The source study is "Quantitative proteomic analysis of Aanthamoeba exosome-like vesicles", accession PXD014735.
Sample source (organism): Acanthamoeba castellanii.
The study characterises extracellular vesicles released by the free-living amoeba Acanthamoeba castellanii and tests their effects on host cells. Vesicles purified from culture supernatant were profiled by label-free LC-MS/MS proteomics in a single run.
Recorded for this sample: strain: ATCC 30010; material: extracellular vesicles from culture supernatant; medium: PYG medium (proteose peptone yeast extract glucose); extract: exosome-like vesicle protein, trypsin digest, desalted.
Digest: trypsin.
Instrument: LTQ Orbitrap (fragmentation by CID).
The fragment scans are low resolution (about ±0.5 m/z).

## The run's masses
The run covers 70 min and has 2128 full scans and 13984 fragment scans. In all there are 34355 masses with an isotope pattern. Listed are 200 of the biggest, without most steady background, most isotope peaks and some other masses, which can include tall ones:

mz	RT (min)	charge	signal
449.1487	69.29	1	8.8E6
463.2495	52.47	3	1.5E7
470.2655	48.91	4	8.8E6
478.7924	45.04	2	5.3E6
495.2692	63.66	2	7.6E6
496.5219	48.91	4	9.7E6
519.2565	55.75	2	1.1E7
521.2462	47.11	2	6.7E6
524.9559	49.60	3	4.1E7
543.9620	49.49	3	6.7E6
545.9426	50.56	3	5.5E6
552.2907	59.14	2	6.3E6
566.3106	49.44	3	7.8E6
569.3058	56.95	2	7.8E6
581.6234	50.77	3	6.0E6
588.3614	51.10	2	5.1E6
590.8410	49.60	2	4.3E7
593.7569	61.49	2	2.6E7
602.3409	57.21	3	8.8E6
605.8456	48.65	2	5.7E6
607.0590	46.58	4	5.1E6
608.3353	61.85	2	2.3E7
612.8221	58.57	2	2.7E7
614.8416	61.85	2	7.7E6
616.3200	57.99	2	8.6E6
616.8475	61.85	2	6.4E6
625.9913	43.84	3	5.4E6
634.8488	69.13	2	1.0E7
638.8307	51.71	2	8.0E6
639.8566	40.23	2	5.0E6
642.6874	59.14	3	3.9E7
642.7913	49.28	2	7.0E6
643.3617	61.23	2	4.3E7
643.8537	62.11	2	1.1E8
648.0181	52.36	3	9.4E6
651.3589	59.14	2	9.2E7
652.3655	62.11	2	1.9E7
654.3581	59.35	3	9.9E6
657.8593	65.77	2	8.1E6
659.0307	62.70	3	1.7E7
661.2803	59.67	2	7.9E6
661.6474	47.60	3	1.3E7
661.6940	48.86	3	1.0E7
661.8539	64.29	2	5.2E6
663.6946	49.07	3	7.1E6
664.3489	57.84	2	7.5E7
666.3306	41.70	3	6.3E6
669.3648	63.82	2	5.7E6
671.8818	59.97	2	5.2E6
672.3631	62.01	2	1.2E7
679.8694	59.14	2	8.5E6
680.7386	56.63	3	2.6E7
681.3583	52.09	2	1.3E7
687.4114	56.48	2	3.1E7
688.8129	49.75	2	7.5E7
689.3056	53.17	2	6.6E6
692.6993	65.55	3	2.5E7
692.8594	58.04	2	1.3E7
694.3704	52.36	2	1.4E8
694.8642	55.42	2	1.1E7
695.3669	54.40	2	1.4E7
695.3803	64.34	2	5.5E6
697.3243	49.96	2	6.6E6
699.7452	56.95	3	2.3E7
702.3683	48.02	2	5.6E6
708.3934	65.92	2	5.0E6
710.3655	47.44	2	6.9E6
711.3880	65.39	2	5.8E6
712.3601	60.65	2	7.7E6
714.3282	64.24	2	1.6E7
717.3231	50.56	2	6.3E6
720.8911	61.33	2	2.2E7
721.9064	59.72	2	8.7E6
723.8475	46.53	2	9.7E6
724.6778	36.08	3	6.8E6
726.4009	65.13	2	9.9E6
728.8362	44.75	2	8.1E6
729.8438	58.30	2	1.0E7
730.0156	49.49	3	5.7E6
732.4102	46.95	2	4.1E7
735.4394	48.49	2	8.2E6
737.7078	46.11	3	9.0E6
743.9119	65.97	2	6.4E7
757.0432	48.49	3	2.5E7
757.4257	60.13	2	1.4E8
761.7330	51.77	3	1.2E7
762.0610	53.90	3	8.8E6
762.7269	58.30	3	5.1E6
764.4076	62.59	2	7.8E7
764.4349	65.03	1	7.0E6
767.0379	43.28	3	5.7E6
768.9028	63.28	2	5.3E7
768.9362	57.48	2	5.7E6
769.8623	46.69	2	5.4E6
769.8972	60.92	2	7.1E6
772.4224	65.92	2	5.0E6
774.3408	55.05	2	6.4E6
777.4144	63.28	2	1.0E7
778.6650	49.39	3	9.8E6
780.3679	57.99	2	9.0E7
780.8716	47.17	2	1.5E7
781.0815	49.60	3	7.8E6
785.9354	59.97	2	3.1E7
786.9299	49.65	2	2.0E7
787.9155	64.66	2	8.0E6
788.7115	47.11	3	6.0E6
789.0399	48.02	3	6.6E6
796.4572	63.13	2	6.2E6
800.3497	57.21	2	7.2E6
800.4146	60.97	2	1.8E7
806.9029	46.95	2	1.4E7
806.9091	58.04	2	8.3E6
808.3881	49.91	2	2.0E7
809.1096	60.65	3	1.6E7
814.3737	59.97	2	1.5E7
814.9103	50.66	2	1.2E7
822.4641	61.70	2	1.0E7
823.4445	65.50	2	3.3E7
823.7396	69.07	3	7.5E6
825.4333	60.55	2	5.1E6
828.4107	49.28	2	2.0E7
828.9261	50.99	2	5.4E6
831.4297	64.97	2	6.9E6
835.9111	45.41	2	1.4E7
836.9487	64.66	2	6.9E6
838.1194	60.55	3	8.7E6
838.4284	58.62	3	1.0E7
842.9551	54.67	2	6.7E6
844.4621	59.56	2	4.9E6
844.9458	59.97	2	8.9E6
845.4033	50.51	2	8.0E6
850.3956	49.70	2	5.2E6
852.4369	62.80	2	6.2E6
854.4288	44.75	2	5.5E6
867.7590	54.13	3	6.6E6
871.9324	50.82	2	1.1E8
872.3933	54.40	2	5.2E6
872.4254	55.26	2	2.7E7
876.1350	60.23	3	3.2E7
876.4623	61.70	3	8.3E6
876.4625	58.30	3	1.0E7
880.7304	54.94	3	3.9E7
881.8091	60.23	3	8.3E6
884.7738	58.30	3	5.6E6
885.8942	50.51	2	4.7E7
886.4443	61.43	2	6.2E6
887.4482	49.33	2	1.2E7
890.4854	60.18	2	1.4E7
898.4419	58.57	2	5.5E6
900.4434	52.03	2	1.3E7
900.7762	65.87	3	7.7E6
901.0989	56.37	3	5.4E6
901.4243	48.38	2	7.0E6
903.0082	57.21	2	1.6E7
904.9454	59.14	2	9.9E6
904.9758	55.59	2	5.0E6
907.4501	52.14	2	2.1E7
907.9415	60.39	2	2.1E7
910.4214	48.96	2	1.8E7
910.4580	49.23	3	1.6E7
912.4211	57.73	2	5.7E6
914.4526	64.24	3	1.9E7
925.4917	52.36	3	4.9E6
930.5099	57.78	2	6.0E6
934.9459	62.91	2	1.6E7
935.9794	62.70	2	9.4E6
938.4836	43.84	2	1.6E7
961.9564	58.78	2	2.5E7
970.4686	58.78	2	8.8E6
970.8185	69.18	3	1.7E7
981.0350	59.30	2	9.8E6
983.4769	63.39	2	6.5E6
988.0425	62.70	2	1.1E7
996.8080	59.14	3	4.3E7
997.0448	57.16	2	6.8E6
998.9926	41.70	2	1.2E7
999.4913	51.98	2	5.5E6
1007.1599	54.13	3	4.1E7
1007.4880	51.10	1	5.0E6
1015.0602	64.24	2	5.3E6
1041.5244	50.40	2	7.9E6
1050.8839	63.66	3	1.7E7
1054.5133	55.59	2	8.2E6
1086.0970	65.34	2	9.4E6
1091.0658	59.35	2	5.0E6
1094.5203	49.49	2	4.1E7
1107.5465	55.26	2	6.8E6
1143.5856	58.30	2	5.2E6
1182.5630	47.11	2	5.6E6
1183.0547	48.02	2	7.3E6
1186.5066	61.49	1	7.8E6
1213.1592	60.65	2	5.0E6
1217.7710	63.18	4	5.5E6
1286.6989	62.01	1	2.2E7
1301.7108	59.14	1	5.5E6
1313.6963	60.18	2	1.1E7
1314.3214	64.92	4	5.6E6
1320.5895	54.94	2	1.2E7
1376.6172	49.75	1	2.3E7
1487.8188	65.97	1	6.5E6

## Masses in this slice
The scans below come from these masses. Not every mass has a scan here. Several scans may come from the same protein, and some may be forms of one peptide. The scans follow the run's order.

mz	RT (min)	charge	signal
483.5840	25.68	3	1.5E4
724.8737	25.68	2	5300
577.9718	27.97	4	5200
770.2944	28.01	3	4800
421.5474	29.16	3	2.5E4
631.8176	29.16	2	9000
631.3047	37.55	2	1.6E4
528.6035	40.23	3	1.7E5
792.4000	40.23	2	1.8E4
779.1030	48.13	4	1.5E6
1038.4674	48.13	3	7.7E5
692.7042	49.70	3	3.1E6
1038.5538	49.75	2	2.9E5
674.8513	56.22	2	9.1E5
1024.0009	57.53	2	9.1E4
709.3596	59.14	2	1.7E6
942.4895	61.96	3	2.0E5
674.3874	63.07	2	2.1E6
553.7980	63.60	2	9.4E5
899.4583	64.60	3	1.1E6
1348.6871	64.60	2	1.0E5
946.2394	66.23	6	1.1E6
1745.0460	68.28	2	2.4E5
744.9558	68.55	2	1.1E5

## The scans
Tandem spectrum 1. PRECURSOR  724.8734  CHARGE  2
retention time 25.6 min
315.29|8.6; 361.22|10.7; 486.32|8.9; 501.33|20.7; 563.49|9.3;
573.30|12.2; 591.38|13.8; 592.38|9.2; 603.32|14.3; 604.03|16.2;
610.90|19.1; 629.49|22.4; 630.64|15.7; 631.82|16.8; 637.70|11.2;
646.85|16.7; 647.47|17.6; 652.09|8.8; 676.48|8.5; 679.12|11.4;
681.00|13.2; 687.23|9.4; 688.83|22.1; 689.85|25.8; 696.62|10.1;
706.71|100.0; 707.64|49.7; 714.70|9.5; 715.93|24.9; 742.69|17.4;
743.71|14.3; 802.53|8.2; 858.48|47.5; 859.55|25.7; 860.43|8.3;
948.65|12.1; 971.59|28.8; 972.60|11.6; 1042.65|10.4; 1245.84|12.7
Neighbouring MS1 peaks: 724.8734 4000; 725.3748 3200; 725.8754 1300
Labelled peaks: y5 at 501.33, y6 at 629.49, y9 at 858.48, y10 at 971.59, y10^2+ at 486.32, y11 at 1042.65, y12^2+ at 603.32, y13^2+ at 646.85, y14^2+ at 696.62, b6 at 591.38, b10 at 948.65, b14^2+ at 652.09, b6-H2O at 573.30, b9-H2O at 802.53, precursor-H2O^2+ at 715.93, y9 M+1 at 859.55, y10 M+1 at 972.60
Leading candidate: GVSYAIGGDKPAEGK, 99%

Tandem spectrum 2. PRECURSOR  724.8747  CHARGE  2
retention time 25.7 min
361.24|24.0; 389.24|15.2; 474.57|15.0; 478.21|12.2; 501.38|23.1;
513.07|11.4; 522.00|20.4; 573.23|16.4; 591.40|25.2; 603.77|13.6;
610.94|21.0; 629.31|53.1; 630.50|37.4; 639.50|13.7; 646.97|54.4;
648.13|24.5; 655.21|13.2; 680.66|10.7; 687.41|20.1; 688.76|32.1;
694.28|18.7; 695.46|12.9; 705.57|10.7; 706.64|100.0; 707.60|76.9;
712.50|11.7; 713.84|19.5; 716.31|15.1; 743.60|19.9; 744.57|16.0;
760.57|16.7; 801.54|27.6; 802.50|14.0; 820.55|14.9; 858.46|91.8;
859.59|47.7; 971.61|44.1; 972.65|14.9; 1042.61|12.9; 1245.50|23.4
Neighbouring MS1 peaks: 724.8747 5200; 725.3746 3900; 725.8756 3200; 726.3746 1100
The same precursor as scan 1 and at about the same time. Shared peaks include scan 1's b6, y5, y6, y9, y10, y11 and y13^2+.
Labelled peaks: y5 at 501.38, y6 at 629.31, y8 at 801.54, y9 at 858.46, y10 at 971.61, y11 at 1042.61, y11^2+ at 522.00, y13^2+ at 646.97, b5 at 478.21, b6 at 591.40, b8 at 705.57, b9 at 820.55, b4-H2O at 389.24, b8-H2O at 687.41, y9 M+1 at 859.59, y10 M+1 at 972.65
Leading candidate: GVSYAIGGDKPAEGK, 99%

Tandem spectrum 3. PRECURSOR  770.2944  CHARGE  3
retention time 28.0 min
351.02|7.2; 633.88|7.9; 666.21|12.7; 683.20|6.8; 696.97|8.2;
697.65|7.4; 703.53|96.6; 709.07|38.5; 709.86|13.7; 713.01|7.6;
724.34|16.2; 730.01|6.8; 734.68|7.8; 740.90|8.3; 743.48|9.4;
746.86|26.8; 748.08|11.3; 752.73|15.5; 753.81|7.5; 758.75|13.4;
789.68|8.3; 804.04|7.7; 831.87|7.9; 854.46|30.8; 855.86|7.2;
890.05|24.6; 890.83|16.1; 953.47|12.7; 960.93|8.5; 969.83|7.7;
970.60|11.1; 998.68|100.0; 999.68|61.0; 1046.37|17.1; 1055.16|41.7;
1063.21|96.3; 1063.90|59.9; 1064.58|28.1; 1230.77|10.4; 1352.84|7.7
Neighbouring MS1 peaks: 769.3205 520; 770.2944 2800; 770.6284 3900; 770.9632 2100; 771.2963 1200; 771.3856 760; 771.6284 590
Labelled peaks: y12^2+ at 804.04, y13^2+ at 854.46, y14^2+ at 890.05, y15^2+ at 969.83, y16^2+ at 998.68, y16^3+ at 666.21, y17^2+ at 1063.21, y17^3+ at 709.07, y18^3+ at 746.86, b7 at 703.53, b16^2+ at 953.47, y15-H2O^2+ at 960.93
Leading candidate: ALEGC(cam)ATC(cam)FC(cam)EDHC(cam)HGPC(cam)K, 99%

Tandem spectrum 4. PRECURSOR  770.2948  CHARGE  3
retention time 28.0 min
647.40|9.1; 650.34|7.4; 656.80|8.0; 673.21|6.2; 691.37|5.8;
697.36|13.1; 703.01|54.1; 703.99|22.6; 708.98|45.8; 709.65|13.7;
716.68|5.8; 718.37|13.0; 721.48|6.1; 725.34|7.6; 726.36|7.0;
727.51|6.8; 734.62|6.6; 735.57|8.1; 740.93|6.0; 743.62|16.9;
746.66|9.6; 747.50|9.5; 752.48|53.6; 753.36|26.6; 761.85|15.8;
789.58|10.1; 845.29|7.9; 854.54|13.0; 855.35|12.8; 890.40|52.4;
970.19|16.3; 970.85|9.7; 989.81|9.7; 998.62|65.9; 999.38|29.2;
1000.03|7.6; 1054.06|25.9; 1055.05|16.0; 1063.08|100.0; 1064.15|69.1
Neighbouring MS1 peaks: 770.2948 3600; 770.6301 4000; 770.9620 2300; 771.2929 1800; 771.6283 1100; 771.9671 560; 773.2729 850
Same precursor as scan 3 and at about the same time. Shared peaks include scan 3's y13^2+, y15^2+, y16^2+, y17^2+ and y17^3+.
Labelled peaks: y13^2+ at 854.54, y15^2+ at 970.19, y16^2+ at 998.62, y17^2+ at 1063.08, y17^3+ at 708.98
Leading candidate: ALEGC(cam)ATC(cam)FC(cam)EDHC(cam)HGPC(cam)K, 90%

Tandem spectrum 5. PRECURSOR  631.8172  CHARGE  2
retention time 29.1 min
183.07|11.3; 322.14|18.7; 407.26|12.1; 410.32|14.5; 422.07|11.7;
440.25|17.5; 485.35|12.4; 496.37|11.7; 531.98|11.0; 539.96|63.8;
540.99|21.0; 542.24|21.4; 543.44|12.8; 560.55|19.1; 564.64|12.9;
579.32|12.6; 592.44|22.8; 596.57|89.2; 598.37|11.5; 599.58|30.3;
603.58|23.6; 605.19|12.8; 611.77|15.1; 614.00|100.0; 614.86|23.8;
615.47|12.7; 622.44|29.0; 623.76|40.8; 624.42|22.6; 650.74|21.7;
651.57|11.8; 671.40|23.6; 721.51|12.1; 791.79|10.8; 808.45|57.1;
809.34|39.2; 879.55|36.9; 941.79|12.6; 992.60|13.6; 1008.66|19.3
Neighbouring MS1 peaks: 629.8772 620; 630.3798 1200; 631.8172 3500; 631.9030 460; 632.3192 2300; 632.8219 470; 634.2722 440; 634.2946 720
Labelled peaks: y2 at 322.14, y3 at 485.35, y4 at 542.24, y5 at 671.40, y6 at 808.45, y7 at 879.55, y7^2+ at 440.25, y9^2+ at 539.96, y10^2+ at 596.57, b6 at 592.44, b7 at 721.51, precursor-NH3^2+ at 623.76
Leading candidate: ALAQAHEGYFR, 99%

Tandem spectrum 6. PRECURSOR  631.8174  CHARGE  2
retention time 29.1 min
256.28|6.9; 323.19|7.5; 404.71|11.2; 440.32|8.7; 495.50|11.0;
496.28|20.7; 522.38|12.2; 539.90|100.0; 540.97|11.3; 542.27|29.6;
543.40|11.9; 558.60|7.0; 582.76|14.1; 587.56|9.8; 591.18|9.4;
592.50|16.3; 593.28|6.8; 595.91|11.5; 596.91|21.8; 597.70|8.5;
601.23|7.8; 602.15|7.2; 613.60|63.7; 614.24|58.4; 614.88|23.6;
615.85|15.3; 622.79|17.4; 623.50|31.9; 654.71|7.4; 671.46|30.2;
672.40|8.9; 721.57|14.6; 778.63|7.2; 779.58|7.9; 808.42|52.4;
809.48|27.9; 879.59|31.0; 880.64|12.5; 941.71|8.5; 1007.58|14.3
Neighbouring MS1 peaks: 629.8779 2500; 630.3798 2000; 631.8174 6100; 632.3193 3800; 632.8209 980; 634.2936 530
The same precursor as scan 5 and at about the same time. Recurring here: that scan's b6, b7, y4, y5, y6, y7, y7^2+ and y9^2+.
Labelled peaks: y4 at 542.27, y5 at 671.46, y6 at 808.42, y7 at 879.59, y7^2+ at 440.32, y8 at 1007.58, y9^2+ at 539.90, b3 at 256.28, b6 at 592.50, b7 at 721.57, b8 at 778.63, b9 at 941.71, y8-H2O^2+ at 495.50, y10-H2O^2+ at 587.56, precursor-H2O^2+ at 622.79, y4 M+1 at 543.40, y5 M+1 at 672.40, y6 M+1 at 809.48, y7 M+1 at 880.64
Leading candidate: ALAQAHEGYFR, 99%

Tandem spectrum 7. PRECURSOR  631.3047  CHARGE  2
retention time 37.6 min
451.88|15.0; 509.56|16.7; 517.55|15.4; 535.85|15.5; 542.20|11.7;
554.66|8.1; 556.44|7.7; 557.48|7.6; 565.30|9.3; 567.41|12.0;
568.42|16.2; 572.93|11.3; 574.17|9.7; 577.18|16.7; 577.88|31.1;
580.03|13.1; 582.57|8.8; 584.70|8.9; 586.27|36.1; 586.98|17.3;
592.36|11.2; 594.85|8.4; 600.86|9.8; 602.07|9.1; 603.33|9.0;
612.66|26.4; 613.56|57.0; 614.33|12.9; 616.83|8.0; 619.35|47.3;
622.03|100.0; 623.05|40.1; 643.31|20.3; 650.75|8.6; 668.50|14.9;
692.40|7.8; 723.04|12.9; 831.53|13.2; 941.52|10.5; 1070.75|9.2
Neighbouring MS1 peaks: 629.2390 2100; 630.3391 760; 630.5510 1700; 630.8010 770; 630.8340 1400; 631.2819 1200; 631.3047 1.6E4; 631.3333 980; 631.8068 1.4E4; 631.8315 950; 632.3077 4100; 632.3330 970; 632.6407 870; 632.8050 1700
Labelled peaks: none
Leading candidate: unidentified

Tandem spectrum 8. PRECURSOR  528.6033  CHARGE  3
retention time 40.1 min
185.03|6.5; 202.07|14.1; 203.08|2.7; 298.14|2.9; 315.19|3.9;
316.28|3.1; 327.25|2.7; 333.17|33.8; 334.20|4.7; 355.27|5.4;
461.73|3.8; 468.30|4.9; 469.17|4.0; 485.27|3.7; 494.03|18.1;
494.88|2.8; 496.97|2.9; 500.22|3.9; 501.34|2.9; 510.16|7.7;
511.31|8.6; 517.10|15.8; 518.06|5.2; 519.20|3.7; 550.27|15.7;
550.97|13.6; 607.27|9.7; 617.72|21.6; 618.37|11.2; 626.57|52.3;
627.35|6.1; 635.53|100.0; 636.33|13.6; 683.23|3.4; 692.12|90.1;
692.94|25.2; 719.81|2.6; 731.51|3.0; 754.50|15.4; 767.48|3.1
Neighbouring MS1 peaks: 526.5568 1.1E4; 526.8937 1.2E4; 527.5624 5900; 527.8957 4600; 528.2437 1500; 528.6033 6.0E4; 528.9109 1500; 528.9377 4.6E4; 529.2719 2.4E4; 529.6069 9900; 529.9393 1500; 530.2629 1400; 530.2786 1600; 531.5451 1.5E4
Labelled peaks: y2 at 333.17, y7^2+ at 494.03, y8^2+ at 550.27, y9^2+ at 607.27, y10^2+ at 635.53, y11^2+ at 692.12, b2 at 202.07, b5 at 485.27, b11^2+ at 626.57, b2-NH3 at 185.03, b3-NH3 at 298.14, b5-NH3 at 468.30, b11-H2O^2+ or b11-NH3^2+ at 617.72
Leading candidate: SNLGLIHYHTDWK, 99%

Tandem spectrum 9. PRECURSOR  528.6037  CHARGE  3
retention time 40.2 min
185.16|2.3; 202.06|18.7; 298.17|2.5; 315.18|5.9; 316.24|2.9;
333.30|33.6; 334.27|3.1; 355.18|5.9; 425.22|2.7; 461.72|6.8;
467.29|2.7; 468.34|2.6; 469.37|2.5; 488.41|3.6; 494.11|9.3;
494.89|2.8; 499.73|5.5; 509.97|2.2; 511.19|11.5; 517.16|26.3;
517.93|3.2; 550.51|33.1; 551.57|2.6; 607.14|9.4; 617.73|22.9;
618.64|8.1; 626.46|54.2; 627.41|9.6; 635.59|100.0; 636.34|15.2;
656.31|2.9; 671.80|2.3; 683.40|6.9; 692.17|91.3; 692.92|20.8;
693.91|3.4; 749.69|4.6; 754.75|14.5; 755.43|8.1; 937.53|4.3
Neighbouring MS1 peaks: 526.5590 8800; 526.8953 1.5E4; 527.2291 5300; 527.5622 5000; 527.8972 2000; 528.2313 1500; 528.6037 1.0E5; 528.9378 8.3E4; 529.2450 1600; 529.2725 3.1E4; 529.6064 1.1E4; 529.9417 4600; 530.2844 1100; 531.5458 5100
The same precursor as scan 8 and at about the same time. Recurring here: that scan's b2, b11^2+, y2, y8^2+, y9^2+, y10^2+ and y11^2+.
Labelled peaks: y2 at 333.30, y6^2+ at 425.22, y8^2+ at 550.51, y9^2+ at 607.14, y10^2+ at 635.59, y11^2+ at 692.17, y11^3+ at 461.72, y12^3+ at 499.73, b2 at 202.06, b11^2+ at 626.46, b2-NH3 at 185.16, b3-NH3 at 298.17, b4-NH3 at 355.18, b5-H2O at 467.29, b11-H2O^2+ or b11-NH3^2+ at 617.73
Leading candidate: SNLGLIHYHTDWK, 99%

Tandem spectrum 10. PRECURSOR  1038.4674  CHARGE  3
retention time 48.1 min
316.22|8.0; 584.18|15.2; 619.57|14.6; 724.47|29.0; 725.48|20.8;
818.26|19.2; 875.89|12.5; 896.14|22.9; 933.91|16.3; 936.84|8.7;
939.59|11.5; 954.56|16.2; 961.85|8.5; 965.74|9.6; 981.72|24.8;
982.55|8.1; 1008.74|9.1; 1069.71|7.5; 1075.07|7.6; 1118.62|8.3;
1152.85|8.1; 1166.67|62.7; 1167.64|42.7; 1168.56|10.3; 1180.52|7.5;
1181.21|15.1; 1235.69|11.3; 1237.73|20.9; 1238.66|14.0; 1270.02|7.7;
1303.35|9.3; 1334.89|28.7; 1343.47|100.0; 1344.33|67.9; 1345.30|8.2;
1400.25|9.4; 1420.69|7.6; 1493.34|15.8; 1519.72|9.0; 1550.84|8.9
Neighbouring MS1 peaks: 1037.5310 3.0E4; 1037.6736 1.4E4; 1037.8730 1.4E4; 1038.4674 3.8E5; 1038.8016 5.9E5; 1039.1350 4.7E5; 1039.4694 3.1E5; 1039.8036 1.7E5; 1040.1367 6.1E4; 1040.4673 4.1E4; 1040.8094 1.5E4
Labelled peaks: y7 at 954.56, y8 at 1069.71, y9 at 1166.67, y10 at 1237.73, y10^2+ at 619.57, y13^2+ at 818.26, y16^2+ at 981.72, y23^2+ at 1343.47, y23^3+ at 896.14, y24^3+ at 933.91, b3 at 316.22, b11 at 1152.85, b18-H2O^2+ at 965.74, y9^2+ or y14^3+ at 584.18, y9 M+1 at 1167.64, y10 M+1 at 1238.66
Leading candidate: DTVIPTKPDGQPDDSYFAPDC(cam)FHFSEK, 90%

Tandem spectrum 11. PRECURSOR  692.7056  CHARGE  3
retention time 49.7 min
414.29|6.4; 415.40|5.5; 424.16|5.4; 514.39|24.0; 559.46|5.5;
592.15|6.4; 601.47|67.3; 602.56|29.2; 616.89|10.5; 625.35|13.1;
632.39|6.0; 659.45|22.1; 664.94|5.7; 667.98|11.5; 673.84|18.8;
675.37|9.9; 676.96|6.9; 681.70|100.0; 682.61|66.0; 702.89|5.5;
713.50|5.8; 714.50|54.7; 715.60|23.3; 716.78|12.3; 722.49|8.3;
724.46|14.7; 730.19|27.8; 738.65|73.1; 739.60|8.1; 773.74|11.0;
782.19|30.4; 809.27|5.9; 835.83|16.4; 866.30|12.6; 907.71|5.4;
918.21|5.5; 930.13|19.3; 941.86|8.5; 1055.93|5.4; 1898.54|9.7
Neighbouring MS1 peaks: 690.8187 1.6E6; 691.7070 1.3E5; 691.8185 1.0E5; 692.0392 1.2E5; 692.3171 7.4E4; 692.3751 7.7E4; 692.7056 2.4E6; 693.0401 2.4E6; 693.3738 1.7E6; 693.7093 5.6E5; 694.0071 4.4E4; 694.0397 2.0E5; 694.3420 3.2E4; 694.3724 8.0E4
Labelled peaks: y5 at 514.39, y6 at 601.47, y7 at 714.50, y8^2+ at 414.29, y13^2+ at 713.50, b4 at 424.16, b8 at 722.49, b12^2+ at 625.35, b13^2+ at 681.70, b14^2+ at 738.65, b15^2+ at 782.19, b17^2+ at 866.30, b18^2+ at 930.13, b11-H2O^2+ at 559.46, y6 M+1 at 602.56, y7 M+1 at 715.60
Leading candidate: SHQAAGVALWNNLISPAQAK, 99%

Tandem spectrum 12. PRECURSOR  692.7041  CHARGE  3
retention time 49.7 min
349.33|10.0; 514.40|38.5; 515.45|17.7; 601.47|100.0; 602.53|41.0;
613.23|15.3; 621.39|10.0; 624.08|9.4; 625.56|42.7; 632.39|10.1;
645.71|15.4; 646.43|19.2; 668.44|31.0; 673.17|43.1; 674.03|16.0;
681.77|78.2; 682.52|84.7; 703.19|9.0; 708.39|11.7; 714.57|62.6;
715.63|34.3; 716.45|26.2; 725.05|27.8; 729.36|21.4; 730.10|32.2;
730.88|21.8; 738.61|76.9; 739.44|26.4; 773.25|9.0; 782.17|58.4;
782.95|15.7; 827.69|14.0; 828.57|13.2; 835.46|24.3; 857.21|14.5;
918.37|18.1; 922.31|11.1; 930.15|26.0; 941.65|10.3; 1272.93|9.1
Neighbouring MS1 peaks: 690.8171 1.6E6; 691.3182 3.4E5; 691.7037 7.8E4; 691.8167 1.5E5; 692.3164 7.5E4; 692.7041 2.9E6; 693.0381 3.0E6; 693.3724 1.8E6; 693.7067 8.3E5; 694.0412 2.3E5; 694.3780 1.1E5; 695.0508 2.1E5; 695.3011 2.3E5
The same precursor as scan 11 and at about the same time. Shared peaks include that scan's b12^2+, b13^2+, b14^2+, b15^2+, b18^2+, y5, y6 and y7.
Labelled peaks: y5 at 514.40, y6 at 601.47, y7 at 714.57, y8 at 827.69, y9 at 941.65, y11^2+ at 621.39, b9 at 835.46, b12^2+ at 625.56, b13^2+ at 681.77, b14^2+ at 738.61, b15^2+ at 782.17, b18^2+ at 930.15, b13-H2O^2+ at 673.17, b15-H2O^2+ at 773.25, b17-H2O^2+ at 857.21, y5 M+1 at 515.45, y6 M+1 at 602.53, y7 M+1 at 715.63
Leading candidate: SHQAAGVALWNNLISPAQAK, 90%

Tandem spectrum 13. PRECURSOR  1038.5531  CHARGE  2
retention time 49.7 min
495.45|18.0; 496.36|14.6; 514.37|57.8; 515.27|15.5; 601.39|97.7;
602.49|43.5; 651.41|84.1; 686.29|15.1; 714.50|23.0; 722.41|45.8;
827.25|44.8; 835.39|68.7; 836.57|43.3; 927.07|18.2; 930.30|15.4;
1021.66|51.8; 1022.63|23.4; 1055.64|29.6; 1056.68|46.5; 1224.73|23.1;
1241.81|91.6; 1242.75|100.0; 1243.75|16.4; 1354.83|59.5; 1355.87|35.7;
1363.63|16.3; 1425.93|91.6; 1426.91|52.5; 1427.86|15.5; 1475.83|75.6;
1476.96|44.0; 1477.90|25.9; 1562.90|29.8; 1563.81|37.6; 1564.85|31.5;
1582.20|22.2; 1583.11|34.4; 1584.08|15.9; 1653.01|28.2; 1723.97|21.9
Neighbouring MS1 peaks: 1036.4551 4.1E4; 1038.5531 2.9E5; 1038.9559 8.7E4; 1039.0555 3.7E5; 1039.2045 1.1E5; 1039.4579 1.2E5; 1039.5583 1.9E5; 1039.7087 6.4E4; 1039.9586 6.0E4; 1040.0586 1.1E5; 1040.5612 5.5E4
The same neutral mass as scan 12, at another charge and at about the same time. Recurring here: scan 12's b9, b18^2+, y5, y6 and y7.
Labelled peaks: y5 at 514.37, y6 at 601.39, y7 at 714.50, y10 at 1055.64, y11 at 1241.81, y12 at 1354.83, y13 at 1425.93, y16 at 1653.01, y16^2+ at 827.25, y17 at 1723.97, b5 at 495.45, b7 at 651.41, b8 at 722.41, b9 at 835.39, b10 at 1021.66, b14 at 1475.83, b15 at 1562.90, b18^2+ at 930.30, y11-NH3 at 1224.73, y5 M+1 at 515.27, y6 M+1 at 602.49, b9 M+1 at 836.57, b10 M+1 at 1022.63, y12 M+1 at 1355.87, y13 M+1 at 1426.91, b14 M+1 at 1476.96
Leading candidate: SHQAAGVALWNNLISPAQAK, 99%

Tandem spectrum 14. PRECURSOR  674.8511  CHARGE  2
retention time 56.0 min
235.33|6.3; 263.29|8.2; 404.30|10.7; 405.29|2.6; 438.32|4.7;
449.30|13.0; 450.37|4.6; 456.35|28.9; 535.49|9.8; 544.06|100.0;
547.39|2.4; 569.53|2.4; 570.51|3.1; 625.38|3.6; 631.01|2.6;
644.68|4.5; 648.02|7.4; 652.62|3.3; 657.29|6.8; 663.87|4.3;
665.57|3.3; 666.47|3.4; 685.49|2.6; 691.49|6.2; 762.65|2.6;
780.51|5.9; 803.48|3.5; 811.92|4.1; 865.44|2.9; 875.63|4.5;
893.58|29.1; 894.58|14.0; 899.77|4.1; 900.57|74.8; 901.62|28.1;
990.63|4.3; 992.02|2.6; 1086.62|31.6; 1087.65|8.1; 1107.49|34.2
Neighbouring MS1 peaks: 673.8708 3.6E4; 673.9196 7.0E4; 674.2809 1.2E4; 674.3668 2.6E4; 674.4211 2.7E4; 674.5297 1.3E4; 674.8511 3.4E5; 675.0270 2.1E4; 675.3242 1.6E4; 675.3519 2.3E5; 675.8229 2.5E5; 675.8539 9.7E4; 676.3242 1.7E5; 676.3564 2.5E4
Labelled peaks: y4 at 456.35, y5 at 569.53, y7 at 803.48, y8 at 900.57, y9 at 1086.62, y9^2+ at 544.06, y10^2+ at 625.38, b2 at 263.29, b3 at 449.30, b6 at 780.51, b7 at 893.58, b8 at 990.63, b9 at 1087.65, y4-H2O at 438.32, b7-H2O at 875.63, a2 at 235.33, b3 M+1 at 450.37, b7 M+1 at 894.58, y8 M+1 at 901.62
Leading candidate: VYWPSFLPPDK, 99%

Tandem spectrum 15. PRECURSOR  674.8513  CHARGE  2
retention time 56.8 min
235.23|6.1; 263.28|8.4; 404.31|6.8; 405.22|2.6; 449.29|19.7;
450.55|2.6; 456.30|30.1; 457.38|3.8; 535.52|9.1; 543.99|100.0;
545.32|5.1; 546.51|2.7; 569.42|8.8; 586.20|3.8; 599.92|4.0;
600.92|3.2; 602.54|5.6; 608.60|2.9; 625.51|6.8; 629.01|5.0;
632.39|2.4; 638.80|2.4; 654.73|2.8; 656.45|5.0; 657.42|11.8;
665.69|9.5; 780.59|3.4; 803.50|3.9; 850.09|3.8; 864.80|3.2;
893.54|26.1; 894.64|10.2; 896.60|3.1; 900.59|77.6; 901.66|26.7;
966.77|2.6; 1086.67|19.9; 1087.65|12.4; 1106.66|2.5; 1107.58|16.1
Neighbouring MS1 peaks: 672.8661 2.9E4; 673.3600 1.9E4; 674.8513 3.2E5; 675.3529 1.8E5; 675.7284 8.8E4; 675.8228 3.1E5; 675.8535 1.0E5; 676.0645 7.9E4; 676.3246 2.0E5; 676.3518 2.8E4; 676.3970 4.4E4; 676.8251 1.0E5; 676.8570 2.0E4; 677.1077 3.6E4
Same precursor as scan 14. Shared peaks include scan 14's b9, y4, y5, y7, y8, y9, y9^2+ and y10^2+.
Labelled peaks: y4 at 456.30, y5 at 569.42, y7 at 803.50, y8 at 900.59, y9 at 1086.67, y9^2+ at 543.99, y10^2+ at 625.51, b2 at 263.28, b3 at 449.29, b6 at 780.59, b7 at 893.54, b9 at 1087.65, a2 at 235.23, precursor-H2O^2+ at 665.69, y4 M+1 at 457.38, b7 M+1 at 894.64, y8 M+1 at 901.66
Leading candidate: VYWPSFLPPDK, 99%

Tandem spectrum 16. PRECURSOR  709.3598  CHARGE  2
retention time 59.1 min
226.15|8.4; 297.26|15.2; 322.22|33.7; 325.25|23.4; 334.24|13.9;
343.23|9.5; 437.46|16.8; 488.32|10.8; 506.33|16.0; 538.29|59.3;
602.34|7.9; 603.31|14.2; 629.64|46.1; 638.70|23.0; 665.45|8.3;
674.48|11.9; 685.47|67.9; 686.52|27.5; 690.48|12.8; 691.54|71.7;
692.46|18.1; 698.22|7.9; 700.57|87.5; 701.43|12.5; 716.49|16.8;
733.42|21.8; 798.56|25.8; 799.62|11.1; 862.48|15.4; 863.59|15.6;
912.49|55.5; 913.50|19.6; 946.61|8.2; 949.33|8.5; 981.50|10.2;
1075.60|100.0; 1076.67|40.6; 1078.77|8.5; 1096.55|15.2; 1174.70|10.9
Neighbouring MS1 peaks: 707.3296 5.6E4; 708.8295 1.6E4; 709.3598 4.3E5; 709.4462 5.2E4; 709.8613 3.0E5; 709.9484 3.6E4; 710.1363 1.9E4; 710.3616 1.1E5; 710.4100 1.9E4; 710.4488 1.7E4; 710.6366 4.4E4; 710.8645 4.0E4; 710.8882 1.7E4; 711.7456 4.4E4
Labelled peaks: y2 at 322.22, y4 at 538.29, y5 at 685.47, y6 at 798.56, y7 at 912.49, y8 at 1075.60, y9 at 1174.70, y10^2+ at 638.70, b4 at 343.23, b5 at 506.33, b7 at 733.42, b9 at 981.50, b10 at 1096.55, b3-H2O at 226.15, b4-H2O at 325.25, b5-H2O at 488.32, b6-H2O at 602.34, b6-NH3 at 603.31, b7-NH3 at 716.49, b8-H2O at 862.48, precursor-H2O^2+ at 700.57, y5 M+1 at 686.52, y6 M+1 at 799.62, y7 M+1 at 913.50, y8 M+1 at 1076.67
Leading candidate: AATVYNLFTDFR, 99%

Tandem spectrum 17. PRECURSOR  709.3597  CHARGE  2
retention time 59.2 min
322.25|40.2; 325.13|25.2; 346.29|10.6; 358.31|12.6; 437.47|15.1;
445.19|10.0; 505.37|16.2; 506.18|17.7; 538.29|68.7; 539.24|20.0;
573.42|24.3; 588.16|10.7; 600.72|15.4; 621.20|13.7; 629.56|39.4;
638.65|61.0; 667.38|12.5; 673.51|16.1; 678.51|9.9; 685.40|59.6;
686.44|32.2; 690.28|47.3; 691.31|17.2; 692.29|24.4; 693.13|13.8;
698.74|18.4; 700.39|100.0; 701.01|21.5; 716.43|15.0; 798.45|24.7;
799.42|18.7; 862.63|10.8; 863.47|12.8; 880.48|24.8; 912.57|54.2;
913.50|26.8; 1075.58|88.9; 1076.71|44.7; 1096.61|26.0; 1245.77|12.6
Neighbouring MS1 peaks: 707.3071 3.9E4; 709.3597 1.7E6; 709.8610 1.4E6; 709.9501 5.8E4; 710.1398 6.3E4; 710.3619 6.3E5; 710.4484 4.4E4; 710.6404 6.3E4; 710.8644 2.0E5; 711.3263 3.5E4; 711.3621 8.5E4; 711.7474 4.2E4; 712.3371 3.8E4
The same precursor as scan 16 and at about the same time. The peaks in common include scan 16's b10, y2, y4, y5, y6, y7, y8 and y10^2+.
Labelled peaks: y2 at 322.25, y3 at 437.47, y4 at 538.29, y5 at 685.40, y6 at 798.45, y7 at 912.57, y8 at 1075.58, y9^2+ at 588.16, y10^2+ at 638.65, b5 at 506.18, b8 at 880.48, b10 at 1096.61, y5-H2O at 667.38, y10-H2O^2+ at 629.56, b7-NH3 at 716.43, b8-NH3 at 863.47, precursor-H2O^2+ at 700.39, y4 M+1 at 539.24, y5 M+1 at 686.44, y7 M+1 at 913.50, y8 M+1 at 1076.71
Leading candidate: AATVYNLFTDFR, 99%

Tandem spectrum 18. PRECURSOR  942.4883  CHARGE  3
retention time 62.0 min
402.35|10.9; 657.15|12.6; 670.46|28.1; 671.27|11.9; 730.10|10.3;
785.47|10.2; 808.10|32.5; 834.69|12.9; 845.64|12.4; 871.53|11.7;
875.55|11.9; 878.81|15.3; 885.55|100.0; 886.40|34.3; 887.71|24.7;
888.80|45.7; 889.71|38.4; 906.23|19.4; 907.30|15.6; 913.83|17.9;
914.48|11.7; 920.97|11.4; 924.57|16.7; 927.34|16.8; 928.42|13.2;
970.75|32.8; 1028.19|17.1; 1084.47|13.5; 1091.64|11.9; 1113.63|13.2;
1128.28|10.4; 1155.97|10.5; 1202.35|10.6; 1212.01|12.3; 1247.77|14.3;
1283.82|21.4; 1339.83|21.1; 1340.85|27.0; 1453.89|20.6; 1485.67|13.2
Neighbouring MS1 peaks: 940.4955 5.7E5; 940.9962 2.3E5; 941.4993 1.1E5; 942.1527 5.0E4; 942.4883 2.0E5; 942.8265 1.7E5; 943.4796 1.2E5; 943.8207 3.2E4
Labelled peaks: y4 at 402.35, y8 at 885.55, y10 at 1113.63, y12^2+ at 670.46, y14 at 1453.89, y17^2+ at 878.81, y22^2+ at 1084.47, b17 at 1485.67, b20^2+ at 913.83, b24^2+ at 1155.97, b25^2+ at 1212.01, b26^2+ at 1247.77, a10 at 871.53, b21^2+ or b11 at 970.75, y12 or b28^2+ at 1339.83, y8 M+1 at 886.40
Leading candidate: KAAC(cam)AVGIAGAVAAC(cam)GGPEDIPC(cam)ILAALK via the M+1 peak, 90%

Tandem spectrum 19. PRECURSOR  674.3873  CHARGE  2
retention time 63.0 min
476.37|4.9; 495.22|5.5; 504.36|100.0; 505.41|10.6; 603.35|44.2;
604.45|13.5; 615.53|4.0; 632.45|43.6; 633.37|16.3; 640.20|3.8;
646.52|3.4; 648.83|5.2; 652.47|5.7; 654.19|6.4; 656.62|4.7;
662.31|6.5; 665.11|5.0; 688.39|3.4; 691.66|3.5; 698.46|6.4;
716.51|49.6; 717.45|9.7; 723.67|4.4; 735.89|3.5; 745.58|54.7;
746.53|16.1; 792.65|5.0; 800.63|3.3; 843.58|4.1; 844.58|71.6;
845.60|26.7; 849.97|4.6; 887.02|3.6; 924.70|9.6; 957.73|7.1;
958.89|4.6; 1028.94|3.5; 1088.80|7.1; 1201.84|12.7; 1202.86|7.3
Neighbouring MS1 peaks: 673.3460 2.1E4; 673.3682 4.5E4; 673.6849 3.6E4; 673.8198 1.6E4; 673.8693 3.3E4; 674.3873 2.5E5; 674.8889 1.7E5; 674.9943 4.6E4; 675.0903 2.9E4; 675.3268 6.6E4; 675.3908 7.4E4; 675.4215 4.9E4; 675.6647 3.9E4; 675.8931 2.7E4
Labelled peaks: y5 at 632.45, y6 at 745.58, y8 at 957.73, b6 at 603.35, b7 at 716.51, b10 at 1088.80, b11 at 1201.84, y5-NH3 at 615.53, b7-H2O at 698.46, b9-NH3 at 924.70, a5 at 476.37, b5 or y4 at 504.36, y7 or b8 at 844.58, b6 M+1 at 604.45, y5 M+1 at 633.37, b7 M+1 at 717.45, y6 M+1 at 746.53, y8 M+1 at 958.89, b11 M+1 at 1202.86
Leading candidate: GDFALVLQPFLK, 99%

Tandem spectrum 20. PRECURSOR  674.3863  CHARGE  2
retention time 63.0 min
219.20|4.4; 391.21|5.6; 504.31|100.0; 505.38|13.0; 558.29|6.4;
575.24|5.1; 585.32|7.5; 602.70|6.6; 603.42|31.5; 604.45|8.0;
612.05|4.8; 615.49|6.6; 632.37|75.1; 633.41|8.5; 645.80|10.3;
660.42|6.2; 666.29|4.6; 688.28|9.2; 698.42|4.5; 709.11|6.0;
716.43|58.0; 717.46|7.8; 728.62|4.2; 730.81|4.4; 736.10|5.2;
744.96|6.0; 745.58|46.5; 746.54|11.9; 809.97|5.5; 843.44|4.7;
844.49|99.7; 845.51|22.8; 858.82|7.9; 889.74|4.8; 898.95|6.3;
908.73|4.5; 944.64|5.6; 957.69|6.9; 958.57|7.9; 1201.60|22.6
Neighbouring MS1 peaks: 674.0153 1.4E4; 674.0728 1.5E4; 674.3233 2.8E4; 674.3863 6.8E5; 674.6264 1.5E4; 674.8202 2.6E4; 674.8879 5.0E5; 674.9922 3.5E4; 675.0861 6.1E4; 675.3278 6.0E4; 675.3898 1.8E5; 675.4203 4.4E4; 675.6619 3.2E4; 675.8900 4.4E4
The same precursor as scan 19 and at about the same time. Recurring here: that scan's b6, b7, b11, y5, y6 and y8.
Labelled peaks: y5 at 632.37, y6 at 745.58, y8 at 957.69, y11^2+ at 645.80, b4 at 391.21, b6 at 603.42, b7 at 716.43, b11 at 1201.60, y5-NH3 at 615.49, b6-H2O at 585.32, b7-H2O at 698.42, y4 or b5 at 504.31, y7 or b8 at 844.49, b6 M+1 at 604.45, y5 M+1 at 633.41, b7 M+1 at 717.46, y6 M+1 at 746.54
Leading candidate: GDFALVLQPFLK, 99%

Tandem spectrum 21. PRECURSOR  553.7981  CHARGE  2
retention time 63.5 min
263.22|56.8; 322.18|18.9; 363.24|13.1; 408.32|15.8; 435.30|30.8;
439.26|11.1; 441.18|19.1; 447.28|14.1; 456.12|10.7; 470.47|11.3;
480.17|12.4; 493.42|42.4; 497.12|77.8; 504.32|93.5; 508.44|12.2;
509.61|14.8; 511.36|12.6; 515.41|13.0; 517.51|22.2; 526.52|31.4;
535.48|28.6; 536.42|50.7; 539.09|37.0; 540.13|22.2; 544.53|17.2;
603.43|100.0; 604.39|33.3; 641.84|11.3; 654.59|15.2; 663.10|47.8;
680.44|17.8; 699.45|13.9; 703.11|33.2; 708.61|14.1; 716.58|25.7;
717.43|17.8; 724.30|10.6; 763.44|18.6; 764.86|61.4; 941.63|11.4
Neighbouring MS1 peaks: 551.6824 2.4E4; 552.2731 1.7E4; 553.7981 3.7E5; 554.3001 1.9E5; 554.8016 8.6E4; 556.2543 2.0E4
Labelled peaks: y2 at 263.22, y5 at 603.43, y6 at 716.58, b9 at 941.63, a4 at 363.24, y4 or b5 at 504.32, y5 M+1 at 604.39
Leading candidate: GDFALVLQPF, 95%

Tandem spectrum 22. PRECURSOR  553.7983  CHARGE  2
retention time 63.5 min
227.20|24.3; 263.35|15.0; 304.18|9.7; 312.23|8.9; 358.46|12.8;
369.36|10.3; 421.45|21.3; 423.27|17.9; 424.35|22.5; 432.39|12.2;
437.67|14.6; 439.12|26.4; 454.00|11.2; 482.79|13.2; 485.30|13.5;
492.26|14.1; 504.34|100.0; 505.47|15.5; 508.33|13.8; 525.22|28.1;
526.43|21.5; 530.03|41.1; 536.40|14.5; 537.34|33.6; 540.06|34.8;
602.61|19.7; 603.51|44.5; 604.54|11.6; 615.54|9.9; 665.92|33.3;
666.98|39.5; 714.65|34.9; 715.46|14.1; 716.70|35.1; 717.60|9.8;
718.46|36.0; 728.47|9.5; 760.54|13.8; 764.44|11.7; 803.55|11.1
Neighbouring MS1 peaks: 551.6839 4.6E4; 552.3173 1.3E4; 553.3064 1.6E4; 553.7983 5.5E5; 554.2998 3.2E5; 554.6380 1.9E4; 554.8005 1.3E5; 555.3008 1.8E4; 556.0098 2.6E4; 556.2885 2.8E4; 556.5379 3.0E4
Labelled peaks: none
Leading candidate: no confident match

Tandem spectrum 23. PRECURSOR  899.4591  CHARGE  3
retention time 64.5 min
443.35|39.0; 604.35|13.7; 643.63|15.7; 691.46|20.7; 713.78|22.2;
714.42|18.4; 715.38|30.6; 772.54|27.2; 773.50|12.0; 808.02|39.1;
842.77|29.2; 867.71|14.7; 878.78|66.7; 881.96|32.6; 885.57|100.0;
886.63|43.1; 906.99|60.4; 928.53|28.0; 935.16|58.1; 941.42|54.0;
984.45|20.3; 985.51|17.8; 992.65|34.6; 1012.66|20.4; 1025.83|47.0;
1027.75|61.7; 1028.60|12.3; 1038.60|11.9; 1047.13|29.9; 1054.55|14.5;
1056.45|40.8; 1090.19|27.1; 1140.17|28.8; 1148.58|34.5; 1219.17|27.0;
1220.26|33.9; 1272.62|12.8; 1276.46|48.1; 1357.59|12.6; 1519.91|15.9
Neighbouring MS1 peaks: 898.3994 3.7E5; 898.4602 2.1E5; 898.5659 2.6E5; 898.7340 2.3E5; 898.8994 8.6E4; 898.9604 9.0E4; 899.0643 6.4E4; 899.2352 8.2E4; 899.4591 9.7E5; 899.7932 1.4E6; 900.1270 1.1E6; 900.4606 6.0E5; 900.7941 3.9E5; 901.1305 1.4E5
Labelled peaks: y8 at 885.57, y8^2+ at 443.35, y17^2+ at 878.78, y21^2+ at 1027.75, b8 at 714.42, b11 at 941.42, b12 at 1012.66, b16 at 1357.59, b26^2+ at 1219.17, y8 M+1 at 886.63
Leading candidate: AAC(cam)AVGIAGAVAAC(cam)GGPEDIPC(cam)ILAALK, 90%

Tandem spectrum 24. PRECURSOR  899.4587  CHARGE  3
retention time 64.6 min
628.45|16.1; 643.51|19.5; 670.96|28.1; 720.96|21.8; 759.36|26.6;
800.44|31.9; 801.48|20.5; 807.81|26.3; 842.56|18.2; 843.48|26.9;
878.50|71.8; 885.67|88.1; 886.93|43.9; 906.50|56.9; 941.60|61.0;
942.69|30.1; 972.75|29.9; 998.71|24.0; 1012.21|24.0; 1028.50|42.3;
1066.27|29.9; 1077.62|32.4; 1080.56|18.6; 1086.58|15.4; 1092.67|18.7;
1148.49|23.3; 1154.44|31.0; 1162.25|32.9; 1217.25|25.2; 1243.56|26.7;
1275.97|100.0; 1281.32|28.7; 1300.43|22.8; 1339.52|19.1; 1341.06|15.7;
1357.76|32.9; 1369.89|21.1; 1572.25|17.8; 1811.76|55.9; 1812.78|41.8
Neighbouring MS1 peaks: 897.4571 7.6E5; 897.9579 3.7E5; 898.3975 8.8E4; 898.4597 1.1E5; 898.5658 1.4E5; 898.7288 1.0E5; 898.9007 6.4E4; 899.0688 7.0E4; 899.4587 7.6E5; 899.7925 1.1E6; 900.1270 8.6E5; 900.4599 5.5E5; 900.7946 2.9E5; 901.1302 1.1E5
The same precursor as scan 23 and at about the same time. The peaks in common include that scan's b11, b16, y8 and y17^2+.
Labelled peaks: y6 at 628.45, y8 at 885.67, y9 at 998.71, y15^2+ at 807.81, y17^2+ at 878.50, y24^2+ at 1162.25, b7 at 643.51, b10 at 842.56, b11 at 941.60, b14 at 1243.56, b16 at 1357.76, b20^2+ at 906.50, b24^2+ at 1148.49, b27^2+ at 1275.97, b11 M+1 at 942.69
Leading candidate: AAC(cam)AVGIAGAVAAC(cam)GGPEDIPC(cam)ILAALK, 90%

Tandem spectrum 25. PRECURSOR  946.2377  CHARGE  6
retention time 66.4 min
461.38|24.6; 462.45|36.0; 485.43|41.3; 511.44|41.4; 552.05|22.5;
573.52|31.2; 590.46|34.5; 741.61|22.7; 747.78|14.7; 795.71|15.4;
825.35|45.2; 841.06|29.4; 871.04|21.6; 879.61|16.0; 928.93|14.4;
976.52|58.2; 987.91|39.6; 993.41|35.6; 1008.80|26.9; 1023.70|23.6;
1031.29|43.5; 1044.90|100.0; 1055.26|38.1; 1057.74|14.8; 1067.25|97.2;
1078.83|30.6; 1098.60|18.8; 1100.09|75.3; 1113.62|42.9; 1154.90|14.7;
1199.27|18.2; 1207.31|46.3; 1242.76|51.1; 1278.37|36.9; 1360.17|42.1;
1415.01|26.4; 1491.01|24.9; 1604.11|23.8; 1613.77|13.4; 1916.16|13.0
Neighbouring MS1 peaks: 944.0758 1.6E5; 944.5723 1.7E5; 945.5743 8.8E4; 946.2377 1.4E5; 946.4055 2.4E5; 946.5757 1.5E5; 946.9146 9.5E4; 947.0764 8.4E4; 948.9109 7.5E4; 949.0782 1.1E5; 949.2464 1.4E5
Labelled peaks: none
Leading candidate: no reliable match

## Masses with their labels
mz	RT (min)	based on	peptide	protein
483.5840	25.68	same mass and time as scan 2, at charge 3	GVSYAIGGDKPAEGK	Phospholipase (L8H655)
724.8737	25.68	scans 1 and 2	GVSYAIGGDKPAEGK	Phospholipase (L8H655)
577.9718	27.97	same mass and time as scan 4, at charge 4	ALEGC(cam)ATC(cam)FC(cam)EDHC(cam)HGPC(cam)K	Uncharacterized protein (L8H9S3)
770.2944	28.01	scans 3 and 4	ALEGC(cam)ATC(cam)FC(cam)EDHC(cam)HGPC(cam)K	Uncharacterized protein (L8H9S3)
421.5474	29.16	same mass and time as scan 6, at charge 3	ALAQAHEGYFR	Phospholipase (L8H655)
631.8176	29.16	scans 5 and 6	ALAQAHEGYFR	Phospholipase (L8H655)
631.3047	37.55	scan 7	not assigned	-
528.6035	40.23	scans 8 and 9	SNLGLIHYHTDWK	Phospholipase (L8H655)
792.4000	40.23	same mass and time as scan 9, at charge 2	SNLGLIHYHTDWK	Phospholipase (L8H655)
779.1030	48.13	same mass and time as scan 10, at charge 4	DTVIPTKPDGQPDDSYFAPDC(cam)FHFSEK	Phospholipase (L8H655)
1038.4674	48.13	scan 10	DTVIPTKPDGQPDDSYFAPDC(cam)FHFSEK	Phospholipase (L8H655)
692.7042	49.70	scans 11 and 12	SHQAAGVALWNNLISPAQAK	Phospholipase (L8H655)
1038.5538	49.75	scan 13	SHQAAGVALWNNLISPAQAK	Phospholipase (L8H655)
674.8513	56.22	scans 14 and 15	VYWPSFLPPDK	Phospholipase (L8H655)
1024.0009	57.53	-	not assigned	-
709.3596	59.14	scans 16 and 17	AATVYNLFTDFR	Phospholipase (L8H655)
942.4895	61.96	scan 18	KAAC(cam)AVGIAGAVAAC(cam)GGPEDIPC(cam)ILAALK via the M+1 peak	Uncharacterized protein (L8H9S3)
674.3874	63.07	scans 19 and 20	GDFALVLQPFLK	Phospholipase (L8H655)
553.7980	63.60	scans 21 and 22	GDFALVLQPF	Phospholipase (L8H655)
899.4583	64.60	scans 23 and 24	AAC(cam)AVGIAGAVAAC(cam)GGPEDIPC(cam)ILAALK	Uncharacterized protein (L8H9S3)
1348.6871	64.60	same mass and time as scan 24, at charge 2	AAC(cam)AVGIAGAVAAC(cam)GGPEDIPC(cam)ILAALK	Uncharacterized protein (L8H9S3)
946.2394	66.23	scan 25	probably an ethoxylated polymer, one of a series 44.026 Da apart in neutral mass	-
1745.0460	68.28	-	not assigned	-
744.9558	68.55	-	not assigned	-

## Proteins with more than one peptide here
- Scans 1, 2, 5, 6, 8, 9, 10, 11, 12, 13, 14, 15, 16, 17, 19, 20 and 21: 9 peptides of Phospholipase (ACA1_280270, L8H655). These scans cover residues 88-98, 140-166, 233-245, 331-341 and 356-414 of its 437 residues.
- Scans 3, 4, 18, 23 and 24: 3 peptides of Uncharacterized protein (ACA1_325740, L8H9S3). These scans cover residues 114-161 of its 166 residues.